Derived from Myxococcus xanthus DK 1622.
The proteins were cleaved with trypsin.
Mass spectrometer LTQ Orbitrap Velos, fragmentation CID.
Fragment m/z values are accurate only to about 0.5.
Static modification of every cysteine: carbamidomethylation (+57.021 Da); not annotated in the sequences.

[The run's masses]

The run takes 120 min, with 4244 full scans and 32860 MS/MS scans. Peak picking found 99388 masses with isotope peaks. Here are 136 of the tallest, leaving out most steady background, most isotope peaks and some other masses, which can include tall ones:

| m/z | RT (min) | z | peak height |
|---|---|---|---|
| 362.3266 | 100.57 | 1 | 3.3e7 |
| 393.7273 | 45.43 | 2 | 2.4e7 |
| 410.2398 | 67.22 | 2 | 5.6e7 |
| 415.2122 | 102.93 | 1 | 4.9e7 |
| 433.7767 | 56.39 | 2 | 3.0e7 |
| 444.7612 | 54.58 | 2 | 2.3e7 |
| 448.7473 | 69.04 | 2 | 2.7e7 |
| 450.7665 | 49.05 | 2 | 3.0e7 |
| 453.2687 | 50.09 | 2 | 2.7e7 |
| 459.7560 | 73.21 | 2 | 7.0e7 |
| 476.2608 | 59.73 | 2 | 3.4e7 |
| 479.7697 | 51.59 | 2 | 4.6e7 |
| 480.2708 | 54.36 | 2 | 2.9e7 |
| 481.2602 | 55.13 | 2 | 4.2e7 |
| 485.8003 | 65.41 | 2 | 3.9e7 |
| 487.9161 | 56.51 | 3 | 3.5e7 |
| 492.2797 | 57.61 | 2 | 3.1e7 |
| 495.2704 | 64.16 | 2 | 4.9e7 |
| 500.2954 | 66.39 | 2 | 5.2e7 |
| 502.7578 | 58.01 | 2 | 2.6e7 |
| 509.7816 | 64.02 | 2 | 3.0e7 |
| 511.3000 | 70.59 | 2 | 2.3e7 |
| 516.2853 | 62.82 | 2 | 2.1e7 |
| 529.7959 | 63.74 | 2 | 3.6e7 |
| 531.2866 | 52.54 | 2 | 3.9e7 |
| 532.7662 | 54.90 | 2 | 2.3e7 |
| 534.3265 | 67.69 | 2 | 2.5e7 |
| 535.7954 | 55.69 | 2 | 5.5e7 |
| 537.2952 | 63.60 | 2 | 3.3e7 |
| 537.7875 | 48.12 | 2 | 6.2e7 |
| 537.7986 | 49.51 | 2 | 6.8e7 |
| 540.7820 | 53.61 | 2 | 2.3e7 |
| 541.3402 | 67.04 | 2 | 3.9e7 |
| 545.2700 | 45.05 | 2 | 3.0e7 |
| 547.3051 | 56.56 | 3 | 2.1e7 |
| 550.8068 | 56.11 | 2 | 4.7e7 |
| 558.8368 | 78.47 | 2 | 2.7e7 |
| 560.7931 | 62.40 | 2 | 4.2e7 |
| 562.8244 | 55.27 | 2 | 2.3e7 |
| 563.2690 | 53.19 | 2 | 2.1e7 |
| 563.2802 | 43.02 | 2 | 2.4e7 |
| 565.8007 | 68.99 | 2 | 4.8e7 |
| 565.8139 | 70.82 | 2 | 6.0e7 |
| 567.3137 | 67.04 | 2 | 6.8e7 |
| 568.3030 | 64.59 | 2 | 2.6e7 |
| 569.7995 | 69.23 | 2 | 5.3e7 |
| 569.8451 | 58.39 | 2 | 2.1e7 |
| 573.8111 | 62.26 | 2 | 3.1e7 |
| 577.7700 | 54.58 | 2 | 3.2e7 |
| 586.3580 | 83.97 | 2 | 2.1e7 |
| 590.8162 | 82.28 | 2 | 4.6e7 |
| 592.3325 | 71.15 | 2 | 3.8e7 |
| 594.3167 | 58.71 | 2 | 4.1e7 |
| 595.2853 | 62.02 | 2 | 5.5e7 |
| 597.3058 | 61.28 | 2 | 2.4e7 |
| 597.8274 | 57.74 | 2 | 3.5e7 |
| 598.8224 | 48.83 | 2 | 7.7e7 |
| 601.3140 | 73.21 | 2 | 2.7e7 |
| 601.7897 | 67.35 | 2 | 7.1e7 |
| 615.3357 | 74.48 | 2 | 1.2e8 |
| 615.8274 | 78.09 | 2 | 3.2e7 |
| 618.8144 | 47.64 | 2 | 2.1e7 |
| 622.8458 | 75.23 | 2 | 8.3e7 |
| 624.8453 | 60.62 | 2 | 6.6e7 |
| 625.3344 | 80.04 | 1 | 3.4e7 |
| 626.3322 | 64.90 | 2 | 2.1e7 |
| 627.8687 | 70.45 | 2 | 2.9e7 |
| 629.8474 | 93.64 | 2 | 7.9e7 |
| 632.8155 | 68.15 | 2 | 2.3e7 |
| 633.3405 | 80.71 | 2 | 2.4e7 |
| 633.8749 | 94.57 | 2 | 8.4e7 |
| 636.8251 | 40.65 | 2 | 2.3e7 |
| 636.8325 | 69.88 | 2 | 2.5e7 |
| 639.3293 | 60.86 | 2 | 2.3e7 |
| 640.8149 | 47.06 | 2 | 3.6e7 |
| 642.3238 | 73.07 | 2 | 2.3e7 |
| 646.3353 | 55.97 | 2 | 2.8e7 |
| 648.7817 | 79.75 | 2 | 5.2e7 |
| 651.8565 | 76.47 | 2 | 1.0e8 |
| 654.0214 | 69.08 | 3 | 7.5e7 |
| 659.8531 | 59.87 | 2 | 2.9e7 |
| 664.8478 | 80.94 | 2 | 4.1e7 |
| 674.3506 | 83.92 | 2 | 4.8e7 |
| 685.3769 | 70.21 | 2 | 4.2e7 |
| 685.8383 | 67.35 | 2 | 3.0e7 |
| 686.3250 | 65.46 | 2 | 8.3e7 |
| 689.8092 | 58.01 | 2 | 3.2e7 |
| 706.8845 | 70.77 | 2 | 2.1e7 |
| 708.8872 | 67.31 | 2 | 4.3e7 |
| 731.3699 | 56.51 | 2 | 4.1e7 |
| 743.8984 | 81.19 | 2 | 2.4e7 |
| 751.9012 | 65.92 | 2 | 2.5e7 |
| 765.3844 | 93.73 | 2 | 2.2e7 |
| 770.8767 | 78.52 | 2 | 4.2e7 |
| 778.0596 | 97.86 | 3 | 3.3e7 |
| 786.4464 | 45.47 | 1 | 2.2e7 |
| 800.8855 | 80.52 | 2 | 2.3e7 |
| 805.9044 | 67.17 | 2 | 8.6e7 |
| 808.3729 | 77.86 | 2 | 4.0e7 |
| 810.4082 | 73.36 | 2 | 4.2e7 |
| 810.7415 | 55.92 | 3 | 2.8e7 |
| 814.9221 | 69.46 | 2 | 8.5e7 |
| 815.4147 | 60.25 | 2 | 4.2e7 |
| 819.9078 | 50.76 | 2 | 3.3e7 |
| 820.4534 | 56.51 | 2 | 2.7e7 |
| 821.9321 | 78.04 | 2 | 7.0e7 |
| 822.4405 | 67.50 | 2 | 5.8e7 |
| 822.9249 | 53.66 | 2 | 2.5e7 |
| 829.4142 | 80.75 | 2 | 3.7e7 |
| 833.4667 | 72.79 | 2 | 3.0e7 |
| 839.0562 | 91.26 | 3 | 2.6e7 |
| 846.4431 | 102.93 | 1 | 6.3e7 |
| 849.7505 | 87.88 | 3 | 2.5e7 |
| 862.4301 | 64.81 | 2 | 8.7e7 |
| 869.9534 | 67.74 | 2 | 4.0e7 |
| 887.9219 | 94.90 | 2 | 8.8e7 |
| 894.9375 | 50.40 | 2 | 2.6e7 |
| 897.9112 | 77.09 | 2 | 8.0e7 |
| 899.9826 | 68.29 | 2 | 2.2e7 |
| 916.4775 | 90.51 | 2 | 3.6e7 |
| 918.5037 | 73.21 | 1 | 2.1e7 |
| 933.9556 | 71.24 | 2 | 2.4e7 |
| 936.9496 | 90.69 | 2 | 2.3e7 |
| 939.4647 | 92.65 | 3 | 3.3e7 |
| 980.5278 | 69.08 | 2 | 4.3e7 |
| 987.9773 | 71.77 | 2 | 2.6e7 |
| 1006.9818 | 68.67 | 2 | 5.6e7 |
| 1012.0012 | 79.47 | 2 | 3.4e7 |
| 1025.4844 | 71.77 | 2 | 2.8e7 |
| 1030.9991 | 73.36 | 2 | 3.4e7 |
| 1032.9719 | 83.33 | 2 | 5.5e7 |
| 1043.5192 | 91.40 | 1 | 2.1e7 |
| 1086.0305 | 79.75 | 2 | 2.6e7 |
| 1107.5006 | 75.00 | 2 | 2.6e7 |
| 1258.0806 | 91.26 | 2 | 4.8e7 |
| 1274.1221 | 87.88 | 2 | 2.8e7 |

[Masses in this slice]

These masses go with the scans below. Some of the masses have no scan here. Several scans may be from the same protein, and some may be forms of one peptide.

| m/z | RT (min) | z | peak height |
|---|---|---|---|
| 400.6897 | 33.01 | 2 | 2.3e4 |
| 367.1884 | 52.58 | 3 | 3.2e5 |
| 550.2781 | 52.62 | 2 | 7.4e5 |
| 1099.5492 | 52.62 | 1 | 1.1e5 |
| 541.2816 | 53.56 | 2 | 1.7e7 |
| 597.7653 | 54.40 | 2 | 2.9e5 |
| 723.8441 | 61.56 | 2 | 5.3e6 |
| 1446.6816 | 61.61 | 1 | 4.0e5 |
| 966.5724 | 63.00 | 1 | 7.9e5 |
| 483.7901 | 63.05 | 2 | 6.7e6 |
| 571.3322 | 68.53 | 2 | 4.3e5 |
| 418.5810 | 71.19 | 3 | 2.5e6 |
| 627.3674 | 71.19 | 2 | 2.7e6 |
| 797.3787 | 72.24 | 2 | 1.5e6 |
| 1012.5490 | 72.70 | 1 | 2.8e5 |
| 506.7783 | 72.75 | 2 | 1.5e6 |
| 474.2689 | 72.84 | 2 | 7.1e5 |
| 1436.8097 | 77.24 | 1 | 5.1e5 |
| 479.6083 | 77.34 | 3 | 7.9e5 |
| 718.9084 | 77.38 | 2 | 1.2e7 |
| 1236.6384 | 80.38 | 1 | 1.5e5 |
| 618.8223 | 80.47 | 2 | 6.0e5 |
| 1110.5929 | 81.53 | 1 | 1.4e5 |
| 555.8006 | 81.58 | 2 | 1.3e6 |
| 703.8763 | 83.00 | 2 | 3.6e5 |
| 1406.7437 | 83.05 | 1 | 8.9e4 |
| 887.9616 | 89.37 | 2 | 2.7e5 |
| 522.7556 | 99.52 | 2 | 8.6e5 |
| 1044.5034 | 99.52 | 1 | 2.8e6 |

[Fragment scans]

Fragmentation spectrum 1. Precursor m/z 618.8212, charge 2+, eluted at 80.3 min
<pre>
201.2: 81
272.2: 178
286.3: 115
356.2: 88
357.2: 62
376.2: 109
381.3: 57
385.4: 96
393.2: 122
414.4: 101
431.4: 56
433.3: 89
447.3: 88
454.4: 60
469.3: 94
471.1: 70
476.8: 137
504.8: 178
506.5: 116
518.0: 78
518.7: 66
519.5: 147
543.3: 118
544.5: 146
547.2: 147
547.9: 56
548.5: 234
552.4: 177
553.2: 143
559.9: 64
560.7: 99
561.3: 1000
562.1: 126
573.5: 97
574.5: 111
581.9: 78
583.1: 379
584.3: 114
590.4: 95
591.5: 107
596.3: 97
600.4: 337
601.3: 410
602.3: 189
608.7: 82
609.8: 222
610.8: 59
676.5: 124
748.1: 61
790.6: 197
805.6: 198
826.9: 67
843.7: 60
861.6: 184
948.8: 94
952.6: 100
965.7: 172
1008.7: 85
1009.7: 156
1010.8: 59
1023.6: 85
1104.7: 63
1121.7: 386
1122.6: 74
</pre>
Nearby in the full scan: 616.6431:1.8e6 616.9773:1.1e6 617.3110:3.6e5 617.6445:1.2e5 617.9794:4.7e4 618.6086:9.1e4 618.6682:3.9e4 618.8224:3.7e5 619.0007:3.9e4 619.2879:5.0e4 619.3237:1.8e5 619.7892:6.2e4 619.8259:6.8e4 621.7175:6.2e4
Call: DLFANGAYLRP
Match confidence: 0.98
Source protein: Branched-chain-amino-acid aminotransferase (ilvE, Q1D827)
Identified fragments:
y2 +RP: 272.2
y3 +L: 385.4
y4 +Y: 548.5
y6 +GA: 676.5
y7 +N: 790.6
y8 +A: 861.6
y8^2: 431.4
y9 +F: 1008.7
y10 +L: 1121.7
b3 +DLF: 376.2
b4 +A: 447.3
b5 +N: 561.3
b9: 965.7
y8-H2O: 843.7
b5-H2O: 543.3
b6-H2O: 600.4
b6-NH3: 601.3
a2: 201.2
precursor-H2O^2: 609.8
b6-NH3 13C: 602.3
y10 13C: 1122.6

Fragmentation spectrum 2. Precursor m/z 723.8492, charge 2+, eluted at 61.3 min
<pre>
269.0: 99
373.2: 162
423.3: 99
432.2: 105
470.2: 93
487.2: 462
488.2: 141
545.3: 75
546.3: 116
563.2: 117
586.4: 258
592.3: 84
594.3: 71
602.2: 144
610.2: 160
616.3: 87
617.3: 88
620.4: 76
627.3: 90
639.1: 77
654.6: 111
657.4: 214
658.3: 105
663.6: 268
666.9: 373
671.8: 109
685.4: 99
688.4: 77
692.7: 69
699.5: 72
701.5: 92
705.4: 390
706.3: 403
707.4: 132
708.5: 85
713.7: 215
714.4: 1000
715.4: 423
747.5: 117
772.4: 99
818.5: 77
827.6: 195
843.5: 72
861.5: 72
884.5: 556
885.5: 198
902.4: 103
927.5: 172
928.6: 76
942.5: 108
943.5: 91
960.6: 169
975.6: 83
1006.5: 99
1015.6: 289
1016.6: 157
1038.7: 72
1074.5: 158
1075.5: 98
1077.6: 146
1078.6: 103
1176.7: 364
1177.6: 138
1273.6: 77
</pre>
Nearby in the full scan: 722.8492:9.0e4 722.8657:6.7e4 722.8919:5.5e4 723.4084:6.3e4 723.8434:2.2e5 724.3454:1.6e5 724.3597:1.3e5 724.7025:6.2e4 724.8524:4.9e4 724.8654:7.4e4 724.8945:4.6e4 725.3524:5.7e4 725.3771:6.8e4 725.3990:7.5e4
Call: MGDGAMGLGAVNPTR
Match confidence: 0.99
Source protein: Branched-chain-amino-acid aminotransferase (ilvE, Q1D827)
Identified fragments:
y3 +PTR: 373.2
y4 +N: 487.2
y5 +V: 586.4
y6 +A: 657.4
y7 +G: 714.4
y8 +L: 827.6
y9 +G: 884.5
y10 +M: 1015.6
b5: 432.2
b6 +M: 563.2
b7 +G: 620.4
b10 +LGA: 861.5
b11 +V: 960.6
b12 +N: 1074.5
b6-H2O: 545.3
b7-H2O: 602.2
b9-H2O: 772.4
b10-H2O: 843.5
b11-H2O: 942.5
a7: 592.3
y4 13C: 488.2
y6 13C: 658.3
y9 13C: 885.5
y10 13C: 1016.6
b12 13C: 1075.5

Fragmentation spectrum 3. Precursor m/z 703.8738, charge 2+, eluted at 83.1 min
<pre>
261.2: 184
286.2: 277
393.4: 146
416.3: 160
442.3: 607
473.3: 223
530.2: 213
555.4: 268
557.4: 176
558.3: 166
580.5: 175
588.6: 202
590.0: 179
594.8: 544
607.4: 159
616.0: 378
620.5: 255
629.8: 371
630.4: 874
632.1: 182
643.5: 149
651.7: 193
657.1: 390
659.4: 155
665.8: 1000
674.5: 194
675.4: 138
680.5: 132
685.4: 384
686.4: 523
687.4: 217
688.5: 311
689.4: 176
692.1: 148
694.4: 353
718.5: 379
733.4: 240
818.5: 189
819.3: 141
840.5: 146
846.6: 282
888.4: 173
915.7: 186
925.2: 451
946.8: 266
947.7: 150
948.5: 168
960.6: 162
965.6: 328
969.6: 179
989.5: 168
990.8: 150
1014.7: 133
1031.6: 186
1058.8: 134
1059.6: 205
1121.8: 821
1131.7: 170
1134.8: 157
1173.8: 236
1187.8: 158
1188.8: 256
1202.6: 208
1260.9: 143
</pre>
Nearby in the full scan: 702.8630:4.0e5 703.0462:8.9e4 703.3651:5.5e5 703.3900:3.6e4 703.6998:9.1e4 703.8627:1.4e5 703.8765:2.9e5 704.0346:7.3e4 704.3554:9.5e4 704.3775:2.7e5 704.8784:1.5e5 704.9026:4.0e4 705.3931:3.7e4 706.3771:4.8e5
Against scan 1, the neutral mass is about 170.11 Da heavier. The peaks in common include scan 1's b9. Moved by the same mass: that scan's y2 to 442.3 (y4 here), y3 to 555.4 (y5 here), y4 to 718.5 (y6 here), y6 to 846.6 (y8 here), y7 to 960.6 (y9 here).
Call: DLFANGAYLRPVA
Match confidence: 0.99
Source protein: Branched-chain-amino-acid aminotransferase (ilvE, Q1D827)
Identified fragments:
y3 +PVA: 286.2
y4 +R: 442.3
y5 +L: 555.4
y6 +Y: 718.5
y8 +GA: 846.6
y9 +N: 960.6
y10 +A: 1031.6
y11^2 +F: 590.0
b9: 965.6
b10 +R: 1121.8
b9-NH3: 948.5
precursor-H2O^2: 694.4

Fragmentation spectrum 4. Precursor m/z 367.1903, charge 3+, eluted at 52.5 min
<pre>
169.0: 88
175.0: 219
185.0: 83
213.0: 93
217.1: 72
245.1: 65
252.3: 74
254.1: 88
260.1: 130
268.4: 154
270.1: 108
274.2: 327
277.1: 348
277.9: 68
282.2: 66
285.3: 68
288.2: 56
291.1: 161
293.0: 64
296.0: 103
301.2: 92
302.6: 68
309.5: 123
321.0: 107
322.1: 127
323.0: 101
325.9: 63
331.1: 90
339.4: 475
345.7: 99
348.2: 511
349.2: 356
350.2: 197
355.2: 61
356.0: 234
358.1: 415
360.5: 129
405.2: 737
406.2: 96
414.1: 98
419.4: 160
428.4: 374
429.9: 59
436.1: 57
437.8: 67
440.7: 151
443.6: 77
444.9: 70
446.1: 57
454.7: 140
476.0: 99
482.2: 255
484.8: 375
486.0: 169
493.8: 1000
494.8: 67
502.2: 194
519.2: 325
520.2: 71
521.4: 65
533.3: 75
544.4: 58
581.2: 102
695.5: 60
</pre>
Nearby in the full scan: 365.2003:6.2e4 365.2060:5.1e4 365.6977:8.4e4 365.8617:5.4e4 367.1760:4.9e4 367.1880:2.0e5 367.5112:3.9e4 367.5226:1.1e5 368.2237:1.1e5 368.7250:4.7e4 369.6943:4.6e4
Call: MHVNVNMVR
Match confidence: 0.99
Source protein: Branched-chain-amino-acid aminotransferase (ilvE, Q1D827)
Identified fragments:
y1 +R: 175.0
y2 +V: 274.2
y3 +M: 405.2
y4 +N: 519.2
y4^2: 260.1
y8^2: 484.8
b4: 482.2
b5 +V: 581.2
b5^2: 291.1
b6^2 +N: 348.2
y4-NH3: 502.2
b6-H2O^2: 339.4
y3 13C: 406.2
y4 13C: 520.2

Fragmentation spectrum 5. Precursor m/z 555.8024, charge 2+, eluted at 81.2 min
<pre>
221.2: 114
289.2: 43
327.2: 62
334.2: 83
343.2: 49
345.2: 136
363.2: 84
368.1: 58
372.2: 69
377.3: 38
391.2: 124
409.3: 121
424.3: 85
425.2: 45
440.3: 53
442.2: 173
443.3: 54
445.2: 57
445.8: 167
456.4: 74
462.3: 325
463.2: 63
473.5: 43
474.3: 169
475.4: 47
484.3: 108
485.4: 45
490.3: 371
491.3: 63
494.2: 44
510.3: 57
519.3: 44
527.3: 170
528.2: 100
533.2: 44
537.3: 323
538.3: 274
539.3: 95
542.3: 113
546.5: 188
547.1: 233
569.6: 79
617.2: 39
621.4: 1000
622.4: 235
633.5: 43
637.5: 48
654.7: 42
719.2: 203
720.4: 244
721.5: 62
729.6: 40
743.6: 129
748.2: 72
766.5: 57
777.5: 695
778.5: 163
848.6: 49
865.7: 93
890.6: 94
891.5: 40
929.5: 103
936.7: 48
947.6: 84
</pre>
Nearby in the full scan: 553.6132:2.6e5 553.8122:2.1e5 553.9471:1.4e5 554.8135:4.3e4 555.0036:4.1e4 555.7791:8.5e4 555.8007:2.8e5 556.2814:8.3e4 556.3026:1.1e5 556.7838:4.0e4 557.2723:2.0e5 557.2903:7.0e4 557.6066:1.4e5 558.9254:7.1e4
Call: YGLGVFEGIR
Match confidence: 0.99
Source protein: Branched-chain-amino-acid aminotransferase (ilvE, Q1D827)
Identified fragments:
y3 +GIR: 345.2
y4 +E: 474.3
y5 +F: 621.4
y6 +V: 720.4
y7 +G: 777.5
y8 +L: 890.6
y8^2: 445.8
y9 +G: 947.6
b2 +YG: 221.2
b3 +L: 334.2
b4 +G: 391.2
b5 +V: 490.3
b6 +F: 637.5
b7 +E: 766.5
y3-H2O: 327.2
y9-H2O: 929.5
a4: 363.2
a5: 462.3
precursor-H2O^2: 547.1
y4 13C: 475.4
b5 13C: 491.3
y5 13C: 622.4
y6 13C: 721.5
y7 13C: 778.5
y8 13C: 891.5

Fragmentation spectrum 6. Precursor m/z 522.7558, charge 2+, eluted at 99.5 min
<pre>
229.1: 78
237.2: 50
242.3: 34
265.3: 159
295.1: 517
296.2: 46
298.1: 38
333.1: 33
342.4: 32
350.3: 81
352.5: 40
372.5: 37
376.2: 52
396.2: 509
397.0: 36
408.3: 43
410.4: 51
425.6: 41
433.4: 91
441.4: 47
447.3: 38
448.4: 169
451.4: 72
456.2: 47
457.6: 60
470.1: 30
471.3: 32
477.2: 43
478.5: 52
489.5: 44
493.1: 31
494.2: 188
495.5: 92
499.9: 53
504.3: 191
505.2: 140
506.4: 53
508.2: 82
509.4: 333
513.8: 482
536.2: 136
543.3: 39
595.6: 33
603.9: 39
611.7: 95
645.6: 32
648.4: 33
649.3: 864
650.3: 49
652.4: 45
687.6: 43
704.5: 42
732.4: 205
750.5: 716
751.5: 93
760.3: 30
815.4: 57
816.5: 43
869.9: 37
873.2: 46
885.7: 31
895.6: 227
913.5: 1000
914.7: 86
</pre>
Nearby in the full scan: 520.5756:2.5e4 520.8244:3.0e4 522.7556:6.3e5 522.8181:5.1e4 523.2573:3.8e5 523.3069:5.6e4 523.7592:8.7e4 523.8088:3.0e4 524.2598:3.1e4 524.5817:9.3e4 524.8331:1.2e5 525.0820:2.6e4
Call: YADWLTYI
Match confidence: 0.99
Source protein: Branched-chain-amino-acid aminotransferase (ilvE, Q1D827)
Identified fragments:
y2 +YI: 295.1
y3 +T: 396.2
y4 +L: 509.4
b3 +YAD: 350.3
b4 +W: 536.2
b5 +L: 649.3
b6 +T: 750.5
b7 +Y: 913.5
b6-H2O: 732.4
precursor-H2O^2: 513.8
y3 13C: 397.0
b5 13C: 650.3
b6 13C: 751.5
b7 13C: 914.7

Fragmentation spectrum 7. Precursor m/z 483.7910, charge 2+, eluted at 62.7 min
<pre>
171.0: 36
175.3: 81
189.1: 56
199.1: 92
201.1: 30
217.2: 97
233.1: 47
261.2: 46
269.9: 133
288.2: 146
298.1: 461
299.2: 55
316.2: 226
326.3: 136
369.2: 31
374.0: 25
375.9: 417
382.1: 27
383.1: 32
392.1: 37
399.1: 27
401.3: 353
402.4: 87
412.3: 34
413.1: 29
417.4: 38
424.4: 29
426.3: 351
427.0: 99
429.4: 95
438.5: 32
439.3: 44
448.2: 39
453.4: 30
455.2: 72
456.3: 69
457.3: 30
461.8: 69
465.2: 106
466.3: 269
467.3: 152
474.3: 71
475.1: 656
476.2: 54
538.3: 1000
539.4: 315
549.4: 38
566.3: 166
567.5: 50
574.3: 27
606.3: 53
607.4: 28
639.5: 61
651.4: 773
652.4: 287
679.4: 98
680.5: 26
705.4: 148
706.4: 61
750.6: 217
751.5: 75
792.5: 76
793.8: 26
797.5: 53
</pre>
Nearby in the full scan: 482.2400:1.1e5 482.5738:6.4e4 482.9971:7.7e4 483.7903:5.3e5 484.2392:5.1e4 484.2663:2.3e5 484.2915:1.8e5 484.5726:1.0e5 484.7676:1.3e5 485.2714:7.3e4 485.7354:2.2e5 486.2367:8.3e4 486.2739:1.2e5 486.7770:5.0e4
Call: DTVLHILR
Match confidence: 0.99
Source protein: Branched-chain-amino-acid aminotransferase (ilvE, Q1D827)
Identified fragments:
y1 +R: 175.3
y3 +IL: 401.3
y4 +H: 538.3
y4^2: 269.9
y5 +L: 651.4
y5^2: 326.3
y6 +V: 750.6
y6^2: 375.9
y7^2 +T: 426.3
b2 +DT: 217.2
b3 +V: 316.2
b4 +L: 429.4
b5 +H: 566.3
b6 +I: 679.4
b7 +L: 792.5
b2-H2O: 199.1
b3-H2O: 298.1
a2: 189.1
a3 or y2: 288.2
precursor-H2O^2: 475.1
y3 13C: 402.4
y4 13C: 539.4
y5 13C: 652.4
b6 13C: 680.5
y6 13C: 751.5

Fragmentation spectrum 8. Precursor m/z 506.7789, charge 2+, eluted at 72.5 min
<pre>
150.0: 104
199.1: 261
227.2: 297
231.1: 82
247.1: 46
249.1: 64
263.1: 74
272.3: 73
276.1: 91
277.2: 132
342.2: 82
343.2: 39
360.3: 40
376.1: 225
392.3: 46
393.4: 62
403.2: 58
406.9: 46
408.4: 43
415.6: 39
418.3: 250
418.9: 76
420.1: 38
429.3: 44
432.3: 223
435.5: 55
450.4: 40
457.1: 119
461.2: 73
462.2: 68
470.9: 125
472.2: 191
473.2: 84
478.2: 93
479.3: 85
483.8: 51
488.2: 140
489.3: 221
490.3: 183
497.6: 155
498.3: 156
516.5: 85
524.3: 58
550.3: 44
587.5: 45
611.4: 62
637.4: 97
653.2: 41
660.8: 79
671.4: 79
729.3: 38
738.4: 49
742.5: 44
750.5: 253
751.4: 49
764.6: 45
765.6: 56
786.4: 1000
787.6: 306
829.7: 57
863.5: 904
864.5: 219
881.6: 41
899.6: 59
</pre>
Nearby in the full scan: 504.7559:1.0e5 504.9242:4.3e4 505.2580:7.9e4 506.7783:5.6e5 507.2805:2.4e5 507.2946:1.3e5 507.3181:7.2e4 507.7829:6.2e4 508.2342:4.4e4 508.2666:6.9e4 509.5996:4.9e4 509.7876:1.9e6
Call: LLDSAHIIM
Match confidence: 0.99
Source protein: Branched-chain-amino-acid aminotransferase (ilvE, Q1D827)
Identified fragments:
y1 +M: 150.0
y2 +I: 263.1
y3 +I: 376.1
y6 +SAH: 671.4
y7 +D: 786.4
y8 +L: 899.6
b2 +LL: 227.2
b3 +D: 342.2
b4 +S: 429.3
b6 +AH: 637.4
b7 +I: 750.5
b8 +I: 863.5
b8^2: 432.3
a2: 199.1
b7 13C: 751.4
b8 13C: 864.5

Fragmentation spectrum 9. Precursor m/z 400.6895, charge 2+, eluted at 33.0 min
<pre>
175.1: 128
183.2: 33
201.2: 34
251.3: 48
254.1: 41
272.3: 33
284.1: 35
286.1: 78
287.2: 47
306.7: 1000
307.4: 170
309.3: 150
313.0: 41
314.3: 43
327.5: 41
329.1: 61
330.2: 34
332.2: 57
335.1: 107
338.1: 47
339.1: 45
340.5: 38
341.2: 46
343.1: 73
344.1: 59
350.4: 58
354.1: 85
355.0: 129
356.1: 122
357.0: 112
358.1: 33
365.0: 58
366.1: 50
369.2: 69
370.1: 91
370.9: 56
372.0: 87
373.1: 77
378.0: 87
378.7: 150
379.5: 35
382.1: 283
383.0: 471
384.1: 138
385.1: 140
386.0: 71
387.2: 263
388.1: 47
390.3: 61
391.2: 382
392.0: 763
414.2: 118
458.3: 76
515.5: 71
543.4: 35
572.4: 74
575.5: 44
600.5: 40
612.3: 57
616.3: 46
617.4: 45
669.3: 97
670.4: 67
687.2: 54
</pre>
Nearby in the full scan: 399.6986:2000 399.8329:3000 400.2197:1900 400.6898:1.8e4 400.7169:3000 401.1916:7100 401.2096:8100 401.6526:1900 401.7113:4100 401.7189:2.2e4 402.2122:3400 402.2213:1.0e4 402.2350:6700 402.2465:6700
Call: MGPGAPDR
Match confidence: 0.99
Source protein: Lipoprotein (MXAN_4344, Q1D4A6)
Identified fragments:
y1 +R: 175.1
y3 +PD: 387.2
y4 +A: 458.3
y6 +PG: 612.3
y6^2: 306.7
y7 +G: 669.3
y7^2: 335.1
b3 +MGP: 286.1
b4 +G: 343.1
b5 +A: 414.2
y3-H2O: 369.2
y3-NH3: 370.1
precursor-H2O^2: 392.0
y3 13C: 388.1

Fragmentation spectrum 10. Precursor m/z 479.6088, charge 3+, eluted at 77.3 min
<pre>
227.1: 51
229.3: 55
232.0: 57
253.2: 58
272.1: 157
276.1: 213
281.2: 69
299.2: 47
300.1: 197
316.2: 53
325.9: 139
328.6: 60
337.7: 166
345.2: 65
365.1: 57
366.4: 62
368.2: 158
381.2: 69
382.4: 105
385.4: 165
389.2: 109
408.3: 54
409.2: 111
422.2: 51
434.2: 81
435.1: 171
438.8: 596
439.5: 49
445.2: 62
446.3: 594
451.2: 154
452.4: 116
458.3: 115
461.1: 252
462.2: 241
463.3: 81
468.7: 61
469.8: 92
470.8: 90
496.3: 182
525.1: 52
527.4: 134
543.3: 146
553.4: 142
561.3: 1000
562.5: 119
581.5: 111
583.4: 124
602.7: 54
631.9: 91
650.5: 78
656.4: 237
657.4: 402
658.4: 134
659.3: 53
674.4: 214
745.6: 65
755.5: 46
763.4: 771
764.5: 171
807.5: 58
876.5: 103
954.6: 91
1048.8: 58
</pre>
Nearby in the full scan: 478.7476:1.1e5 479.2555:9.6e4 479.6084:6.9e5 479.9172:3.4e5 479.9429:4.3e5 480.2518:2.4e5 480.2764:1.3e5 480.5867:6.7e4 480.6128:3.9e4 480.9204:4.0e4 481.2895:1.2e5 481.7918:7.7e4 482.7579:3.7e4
Call: TPPLSGPILDGITR
Match confidence: 0.99
Source protein: Branched-chain-amino-acid aminotransferase (ilvE, Q1D827)
Identified fragments:
y2 +TR: 276.1
y3 +I: 389.2
y4 +G: 446.3
y5 +D: 561.3
y5^2: 281.2
y6 +L: 674.4
y6^2: 337.7
b4: 409.2
b6 +SG: 553.4
b7 +P: 650.5
b7^2: 325.9
b8 +I: 763.4
b8^2: 382.4
b9 +L: 876.5
b9^2: 438.8
b12^2 +DGI: 581.5
b13^2 +T: 631.9
y5-H2O: 543.3
y6-H2O: 656.4
y6-NH3: 657.4
y7-H2O^2: 385.4
b5 or b10^2: 496.3
y5 13C: 562.5
y6-NH3 13C: 658.4
b8 13C: 764.5

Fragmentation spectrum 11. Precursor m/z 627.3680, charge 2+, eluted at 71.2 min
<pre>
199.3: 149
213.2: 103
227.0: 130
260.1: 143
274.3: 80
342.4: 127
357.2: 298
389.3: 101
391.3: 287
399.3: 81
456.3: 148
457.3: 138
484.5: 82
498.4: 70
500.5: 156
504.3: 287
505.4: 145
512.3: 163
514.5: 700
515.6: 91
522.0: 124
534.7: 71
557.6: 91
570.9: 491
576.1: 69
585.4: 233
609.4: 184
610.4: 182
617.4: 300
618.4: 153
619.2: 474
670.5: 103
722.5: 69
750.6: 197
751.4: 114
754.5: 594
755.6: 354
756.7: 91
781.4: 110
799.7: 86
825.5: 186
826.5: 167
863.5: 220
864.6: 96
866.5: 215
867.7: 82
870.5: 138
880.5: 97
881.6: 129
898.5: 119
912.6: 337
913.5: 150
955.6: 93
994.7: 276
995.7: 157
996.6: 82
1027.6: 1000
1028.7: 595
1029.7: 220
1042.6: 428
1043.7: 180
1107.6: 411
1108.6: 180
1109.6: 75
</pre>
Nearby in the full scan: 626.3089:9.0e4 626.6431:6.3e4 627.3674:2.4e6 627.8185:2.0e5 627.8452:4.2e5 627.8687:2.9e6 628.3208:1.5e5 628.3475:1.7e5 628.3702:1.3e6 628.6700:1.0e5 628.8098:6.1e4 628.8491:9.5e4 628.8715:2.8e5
Compared with scan 8, the neutral mass is about 241.18 Da heavier. Recurring here: scan 8's b7 and b8. Shifted by that mass: scan 8's y1 to 391.3 (y3 here), y2 to 504.3 (y4 here), y3 to 617.4 (y5 here), y6 to 912.6 (y8 here), y7 to 1027.6 (y9 here).
Call: LLDSAHIIMLK
Match confidence: 0.99
Source protein: Branched-chain-amino-acid aminotransferase (ilvE, Q1D827)
Identified fragments:
y2 +LK: 260.1
y3 +M: 391.3
y4 +I: 504.3
y5 +I: 617.4
y6 +H: 754.5
y7 +A: 825.5
y8 +S: 912.6
y9 +D: 1027.6
y9^2: 514.5
y10^2 +L: 570.9
b7: 750.6
b8 +I: 863.5
b9 +M: 994.7
b10 +L: 1107.6
a6: 609.4
a7: 722.5
y6 13C: 755.6
b8 13C: 864.6
y8 13C: 913.5
b9 13C: 995.7
y9 13C: 1028.7
b10 13C: 1108.6

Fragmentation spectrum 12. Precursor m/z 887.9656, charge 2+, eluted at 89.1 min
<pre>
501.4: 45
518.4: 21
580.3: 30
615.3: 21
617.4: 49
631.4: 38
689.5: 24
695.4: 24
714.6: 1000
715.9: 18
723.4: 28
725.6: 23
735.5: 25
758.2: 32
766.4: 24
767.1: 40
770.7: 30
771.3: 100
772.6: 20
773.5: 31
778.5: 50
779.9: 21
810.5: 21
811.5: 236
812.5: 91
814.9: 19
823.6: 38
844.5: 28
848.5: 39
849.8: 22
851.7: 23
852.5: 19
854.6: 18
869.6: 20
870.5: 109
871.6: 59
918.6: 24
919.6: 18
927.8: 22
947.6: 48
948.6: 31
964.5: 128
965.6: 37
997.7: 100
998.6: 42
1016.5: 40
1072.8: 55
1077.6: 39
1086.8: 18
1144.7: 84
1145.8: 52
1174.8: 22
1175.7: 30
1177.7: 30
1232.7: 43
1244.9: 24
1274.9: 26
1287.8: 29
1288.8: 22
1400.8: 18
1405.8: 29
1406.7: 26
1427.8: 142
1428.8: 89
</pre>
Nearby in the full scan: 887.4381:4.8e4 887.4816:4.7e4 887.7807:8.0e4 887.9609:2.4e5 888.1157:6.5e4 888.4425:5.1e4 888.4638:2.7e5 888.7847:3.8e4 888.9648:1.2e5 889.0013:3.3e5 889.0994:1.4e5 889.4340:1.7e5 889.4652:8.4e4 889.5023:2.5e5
Call: AYIPGEFWPVNPASVK
Match confidence: 0.99
Source protein: Phosphatidylserine decarboxylase proenzyme (psd, Q1D614)
Identified fragments:
y5: 501.4
y6 +N: 615.3
y8 +PV: 811.5
y9 +W: 997.7
y10 +F: 1144.7
y13 +PGE: 1427.8
y14^2 +I: 771.3
b6: 631.4
b7 +F: 778.5
b8 +W: 964.5
y7 or y13^2: 714.6
y8 13C: 812.5
b8 13C: 965.6
y9 13C: 998.6
y10 13C: 1145.8
y13 13C: 1428.8

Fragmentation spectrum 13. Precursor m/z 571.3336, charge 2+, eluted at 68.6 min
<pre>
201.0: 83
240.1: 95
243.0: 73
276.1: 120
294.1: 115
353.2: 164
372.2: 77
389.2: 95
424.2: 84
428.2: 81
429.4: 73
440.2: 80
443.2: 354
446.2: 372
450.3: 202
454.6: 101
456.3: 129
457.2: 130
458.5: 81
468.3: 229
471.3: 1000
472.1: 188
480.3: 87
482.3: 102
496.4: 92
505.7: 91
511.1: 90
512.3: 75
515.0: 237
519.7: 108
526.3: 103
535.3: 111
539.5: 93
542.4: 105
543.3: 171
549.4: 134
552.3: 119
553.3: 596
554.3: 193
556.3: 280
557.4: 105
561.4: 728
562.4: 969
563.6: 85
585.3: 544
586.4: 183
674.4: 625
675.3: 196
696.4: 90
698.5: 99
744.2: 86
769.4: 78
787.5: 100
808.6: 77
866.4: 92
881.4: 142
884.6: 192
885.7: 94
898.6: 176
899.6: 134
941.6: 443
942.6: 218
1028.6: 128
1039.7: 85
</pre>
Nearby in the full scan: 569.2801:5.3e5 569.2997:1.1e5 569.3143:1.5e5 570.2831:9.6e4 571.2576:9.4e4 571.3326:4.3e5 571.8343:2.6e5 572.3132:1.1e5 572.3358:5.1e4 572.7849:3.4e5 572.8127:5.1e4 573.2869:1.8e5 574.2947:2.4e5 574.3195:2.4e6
Against scan 10, this peptide measures about 295.15 Da lighter. Recurring here: that scan's y2, y3, y4, y5 and y6. Moved by the same mass: scan 10's b8 to 468.3 (b5 here).
Call: LSGPILDGITR
Match confidence: 0.99
Source protein: Branched-chain-amino-acid aminotransferase (ilvE, Q1D827)
Identified fragments:
y2 +TR: 276.1
y3 +I: 389.2
y4 +G: 446.2
y5 +D: 561.4
y6 +L: 674.4
y7 +I: 787.5
y8 +P: 884.6
y8^2: 443.2
y9 +G: 941.6
y9^2: 471.3
y10 +S: 1028.6
y10^2: 515.0
b2 +LS: 201.0
b5 +GPI: 468.3
b7 +LD: 696.4
b9 +GI: 866.4
y3-NH3: 372.2
y5-H2O: 543.3
y7-H2O: 769.4
b3-H2O: 240.1
b5-H2O: 450.3
a5: 440.2
precursor-H2O^2: 562.4
y6 13C: 675.3
y8 13C: 885.7
y9 13C: 942.6

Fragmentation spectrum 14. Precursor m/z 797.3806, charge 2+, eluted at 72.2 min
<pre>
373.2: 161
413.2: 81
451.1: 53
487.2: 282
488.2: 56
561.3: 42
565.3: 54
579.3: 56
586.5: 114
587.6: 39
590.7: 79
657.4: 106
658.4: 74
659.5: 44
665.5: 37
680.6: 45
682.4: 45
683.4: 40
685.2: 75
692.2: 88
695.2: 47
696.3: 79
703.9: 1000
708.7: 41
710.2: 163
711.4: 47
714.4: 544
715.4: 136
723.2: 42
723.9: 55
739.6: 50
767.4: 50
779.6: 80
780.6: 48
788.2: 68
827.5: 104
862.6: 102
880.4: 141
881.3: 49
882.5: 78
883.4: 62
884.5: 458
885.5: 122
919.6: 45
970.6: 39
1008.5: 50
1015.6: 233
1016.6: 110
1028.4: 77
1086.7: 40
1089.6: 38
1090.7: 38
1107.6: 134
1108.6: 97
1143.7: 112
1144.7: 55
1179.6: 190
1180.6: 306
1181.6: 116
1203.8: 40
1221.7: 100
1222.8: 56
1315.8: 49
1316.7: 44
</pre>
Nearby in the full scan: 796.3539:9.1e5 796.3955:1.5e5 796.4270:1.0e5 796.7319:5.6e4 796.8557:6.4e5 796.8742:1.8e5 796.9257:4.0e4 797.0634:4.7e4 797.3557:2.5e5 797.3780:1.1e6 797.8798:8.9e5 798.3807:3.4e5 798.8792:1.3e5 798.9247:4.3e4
Against scan 2, this peptide measures about 147.06 Da heavier. Shared peaks include scan 2's y3, y4, y5, y6, y7, y8, y9 and y10. Shifted by that mass: that scan's b5 to 579.3 (b6 here), b6 to 710.2 (b7 here), b7 to 767.4 (b8 here), b10 to 1008.5 (b11 here), b11 to 1107.6 (b12 here).
Call: FMGDGAMGLGAVNPTR
Match confidence: 0.99
Source protein: Branched-chain-amino-acid aminotransferase (ilvE, Q1D827)
Identified fragments:
y3 +PTR: 373.2
y4 +N: 487.2
y5 +V: 586.5
y6 +A: 657.4
y7 +G: 714.4
y8 +L: 827.5
y9 +G: 884.5
y10 +M: 1015.6
y11 +A: 1086.7
y12 +G: 1143.7
y14 +GD: 1315.8
y15^2 +M: 723.9
b4: 451.1
b6 +GA: 579.3
b7 +M: 710.2
b8 +G: 767.4
b9 +L: 880.4
b11 +GA: 1008.5
b12 +V: 1107.6
b13 +N: 1221.7
b6-H2O: 561.3
b7-H2O: 692.2
b12-H2O: 1089.6
a7: 682.4
y4 13C: 488.2
y5 13C: 587.6
b7 13C: 711.4
y7 13C: 715.4
b9 13C: 881.3
y9 13C: 885.5
y10 13C: 1016.6
b12 13C: 1108.6
y12 13C: 1144.7
b13 13C: 1222.8
y14 13C: 1316.7

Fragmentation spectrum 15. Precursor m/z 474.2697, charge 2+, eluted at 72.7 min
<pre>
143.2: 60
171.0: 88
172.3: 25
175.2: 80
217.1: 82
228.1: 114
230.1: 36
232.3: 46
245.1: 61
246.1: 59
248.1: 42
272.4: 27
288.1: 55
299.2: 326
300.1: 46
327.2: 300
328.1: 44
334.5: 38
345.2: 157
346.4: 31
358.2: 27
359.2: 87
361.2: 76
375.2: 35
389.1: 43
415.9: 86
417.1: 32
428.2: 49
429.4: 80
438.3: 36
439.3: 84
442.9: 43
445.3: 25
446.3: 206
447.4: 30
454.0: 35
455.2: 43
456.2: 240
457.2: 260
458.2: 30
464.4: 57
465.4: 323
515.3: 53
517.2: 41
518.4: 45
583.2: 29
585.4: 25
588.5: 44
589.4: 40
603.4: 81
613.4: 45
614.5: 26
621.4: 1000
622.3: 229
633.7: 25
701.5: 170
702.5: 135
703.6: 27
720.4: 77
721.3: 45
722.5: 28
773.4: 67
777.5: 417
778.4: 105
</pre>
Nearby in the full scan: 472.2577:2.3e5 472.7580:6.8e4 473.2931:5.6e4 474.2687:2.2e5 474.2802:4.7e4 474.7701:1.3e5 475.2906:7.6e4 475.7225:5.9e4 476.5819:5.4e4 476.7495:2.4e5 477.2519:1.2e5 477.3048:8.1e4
Compared with scan 5, this peptide measures about 163.07 Da lighter. Recurring here: scan 5's y3, y5, y6 and y7. Moved by the same mass: scan 5's b3 to 171.0 (b2 here), b4 to 228.1 (b3 here).
Call: GLGVFEGIR
Match confidence: 0.99
Source protein: Branched-chain-amino-acid aminotransferase (ilvE, Q1D827)
Identified fragments:
y1 +R: 175.2
y3 +GI: 345.2
y5 +FE: 621.4
y6 +V: 720.4
y7 +G: 777.5
b2 +GL: 171.0
b3 +G: 228.1
b8: 773.4
y4-NH3: 457.2
b6-H2O: 585.4
a2: 143.2
a4: 299.2
b4 or y3-H2O: 327.2
b5-H2O or y4-H2O: 456.2
b6 or y5-H2O: 603.4
precursor-H2O^2: 465.4
y4-NH3 13C: 458.2
y5 13C: 622.3
y6 13C: 721.3
y7 13C: 778.4

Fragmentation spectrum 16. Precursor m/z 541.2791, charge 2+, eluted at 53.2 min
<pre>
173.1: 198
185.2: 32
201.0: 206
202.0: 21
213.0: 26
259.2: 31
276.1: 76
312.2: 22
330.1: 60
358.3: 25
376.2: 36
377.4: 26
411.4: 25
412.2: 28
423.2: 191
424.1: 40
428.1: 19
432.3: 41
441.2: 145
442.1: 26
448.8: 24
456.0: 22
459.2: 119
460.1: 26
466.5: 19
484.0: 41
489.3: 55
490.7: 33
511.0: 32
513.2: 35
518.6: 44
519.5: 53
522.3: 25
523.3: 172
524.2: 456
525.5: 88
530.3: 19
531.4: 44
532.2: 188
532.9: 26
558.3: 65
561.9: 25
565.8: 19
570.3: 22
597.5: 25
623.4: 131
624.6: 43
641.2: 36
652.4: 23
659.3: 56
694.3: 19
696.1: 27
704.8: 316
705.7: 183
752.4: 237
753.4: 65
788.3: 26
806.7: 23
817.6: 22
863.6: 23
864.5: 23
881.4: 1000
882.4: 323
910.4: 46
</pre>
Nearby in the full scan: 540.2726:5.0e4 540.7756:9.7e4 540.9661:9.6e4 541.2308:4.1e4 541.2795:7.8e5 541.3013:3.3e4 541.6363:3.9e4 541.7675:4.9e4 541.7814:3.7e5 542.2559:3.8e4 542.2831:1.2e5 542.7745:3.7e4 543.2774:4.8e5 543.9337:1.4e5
Call: TVEEVTFTR
Match confidence: 0.99
Source protein: Branched-chain-amino-acid aminotransferase (ilvE, Q1D827)
Identified fragments:
y2 +TR: 276.1
y3 +F: 423.2
y4 +T: 524.2
y5 +V: 623.4
y6 +E: 752.4
y7 +E: 881.4
y8^2 +V: 490.7
b2 +TV: 201.0
b3 +E: 330.1
b4 +E: 459.2
b5 +V: 558.3
b6 +T: 659.3
b6-H2O: 641.2
b7-H2O: 788.3
a2: 173.1
b4-H2O or y7^2: 441.2
precursor-H2O^2: 532.2
y3 13C: 424.1
b4 13C: 460.1
y5 13C: 624.6
y6 13C: 753.4
y7 13C: 882.4

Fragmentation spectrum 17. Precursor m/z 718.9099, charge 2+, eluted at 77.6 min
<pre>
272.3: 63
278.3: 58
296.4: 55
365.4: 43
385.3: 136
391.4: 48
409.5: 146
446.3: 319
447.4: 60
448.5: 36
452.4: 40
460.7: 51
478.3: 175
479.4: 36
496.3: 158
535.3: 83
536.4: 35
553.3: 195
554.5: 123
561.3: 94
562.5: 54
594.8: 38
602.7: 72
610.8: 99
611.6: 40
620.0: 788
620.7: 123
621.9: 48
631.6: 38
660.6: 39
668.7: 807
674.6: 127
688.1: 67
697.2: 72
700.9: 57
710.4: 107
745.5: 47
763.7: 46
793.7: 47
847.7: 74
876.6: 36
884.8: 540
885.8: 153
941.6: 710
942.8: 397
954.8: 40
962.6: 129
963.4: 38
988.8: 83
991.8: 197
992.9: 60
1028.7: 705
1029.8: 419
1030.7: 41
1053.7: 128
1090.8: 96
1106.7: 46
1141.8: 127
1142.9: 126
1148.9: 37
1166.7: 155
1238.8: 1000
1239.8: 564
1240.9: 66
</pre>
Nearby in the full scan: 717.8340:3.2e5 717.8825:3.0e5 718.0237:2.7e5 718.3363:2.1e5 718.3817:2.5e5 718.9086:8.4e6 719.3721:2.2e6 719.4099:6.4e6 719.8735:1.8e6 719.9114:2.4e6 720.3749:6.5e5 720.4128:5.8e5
The same neutral mass as scan 10, in a different charge state and at about the same time. Shared peaks include that scan's b4, b6, b8, b9, y4, y5 and y6.
Call: TPPLSGPILDGITR
Match confidence: 0.99
Source protein: Branched-chain-amino-acid aminotransferase (ilvE, Q1D827)
Identified fragments:
y4: 446.3
y5 +D: 561.3
y6 +L: 674.6
y8 +PI: 884.8
y9 +G: 941.6
y10 +S: 1028.7
y11 +L: 1141.8
y12 +P: 1238.8
y12^2: 620.0
y13^2 +P: 668.7
b3 +TPP: 296.4
b4 +L: 409.5
b5 +S: 496.3
b6 +G: 553.3
b8 +PI: 763.7
b9 +L: 876.6
b10 +D: 991.8
b3-H2O: 278.3
b4-H2O: 391.4
b5-H2O: 478.3
b6-H2O: 535.3
b8-H2O: 745.5
y4 13C: 447.4
b5-H2O 13C: 479.4
b6-H2O 13C: 536.4
y8 13C: 885.8
y9 13C: 942.8
b10 13C: 992.9
y10 13C: 1029.8
y12 13C: 1239.8

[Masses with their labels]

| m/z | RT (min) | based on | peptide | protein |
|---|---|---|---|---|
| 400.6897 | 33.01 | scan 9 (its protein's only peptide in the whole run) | MGPGAPDR | Lipoprotein (Q1D4A6) (rests on one peptide) |
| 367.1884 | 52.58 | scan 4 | MHVNVNMVR | ilvE |
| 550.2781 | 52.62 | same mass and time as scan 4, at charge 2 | MHVNVNMVR | ilvE |
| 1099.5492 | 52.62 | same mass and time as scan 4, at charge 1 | MHVNVNMVR | ilvE |
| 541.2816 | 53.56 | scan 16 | TVEEVTFTR | ilvE |
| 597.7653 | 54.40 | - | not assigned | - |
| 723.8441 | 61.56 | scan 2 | MGDGAMGLGAVNPTR | ilvE |
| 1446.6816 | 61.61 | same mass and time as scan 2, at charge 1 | MGDGAMGLGAVNPTR | ilvE |
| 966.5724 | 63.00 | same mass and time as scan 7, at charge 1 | DTVLHILR | ilvE |
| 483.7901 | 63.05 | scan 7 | DTVLHILR | ilvE |
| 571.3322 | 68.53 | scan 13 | LSGPILDGITR | ilvE |
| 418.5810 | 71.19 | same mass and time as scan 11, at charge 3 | LLDSAHIIMLK | ilvE |
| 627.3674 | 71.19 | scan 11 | LLDSAHIIMLK | ilvE |
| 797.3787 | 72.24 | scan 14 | FMGDGAMGLGAVNPTR | ilvE |
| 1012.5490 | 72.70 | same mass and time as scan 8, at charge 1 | LLDSAHIIM | ilvE |
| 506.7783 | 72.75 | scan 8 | LLDSAHIIM | ilvE |
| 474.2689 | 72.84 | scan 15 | GLGVFEGIR | ilvE |
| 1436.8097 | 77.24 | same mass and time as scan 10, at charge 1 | TPPLSGPILDGITR | ilvE |
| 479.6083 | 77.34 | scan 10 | TPPLSGPILDGITR | ilvE |
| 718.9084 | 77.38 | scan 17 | TPPLSGPILDGITR | ilvE |
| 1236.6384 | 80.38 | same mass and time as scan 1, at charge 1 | DLFANGAYLRP | ilvE |
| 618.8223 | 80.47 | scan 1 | DLFANGAYLRP | ilvE |
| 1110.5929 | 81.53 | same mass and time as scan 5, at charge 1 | YGLGVFEGIR | ilvE |
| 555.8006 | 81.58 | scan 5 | YGLGVFEGIR | ilvE |
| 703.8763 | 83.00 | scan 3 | DLFANGAYLRPVA | ilvE |
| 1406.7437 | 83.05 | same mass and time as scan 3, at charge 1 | DLFANGAYLRPVA | ilvE |
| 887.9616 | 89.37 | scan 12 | AYIPGEFWPVNPASVK | psd |
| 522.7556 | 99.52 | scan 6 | YADWLTYI | ilvE |
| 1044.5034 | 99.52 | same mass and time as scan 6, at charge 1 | YADWLTYI | ilvE |

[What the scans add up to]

- Scans 1, 2, 3, 4, 5, 6, 7, 8, 10, 11, 13, 14, 15, 16 and 17: 14 peptides of Branched-chain-amino-acid aminotransferase (ilvE, Q1D827). These scans cover residues 37-46, 67-77, 98-126, 157-165, 218-239, 244-252 and 308-315 of its 315 residues.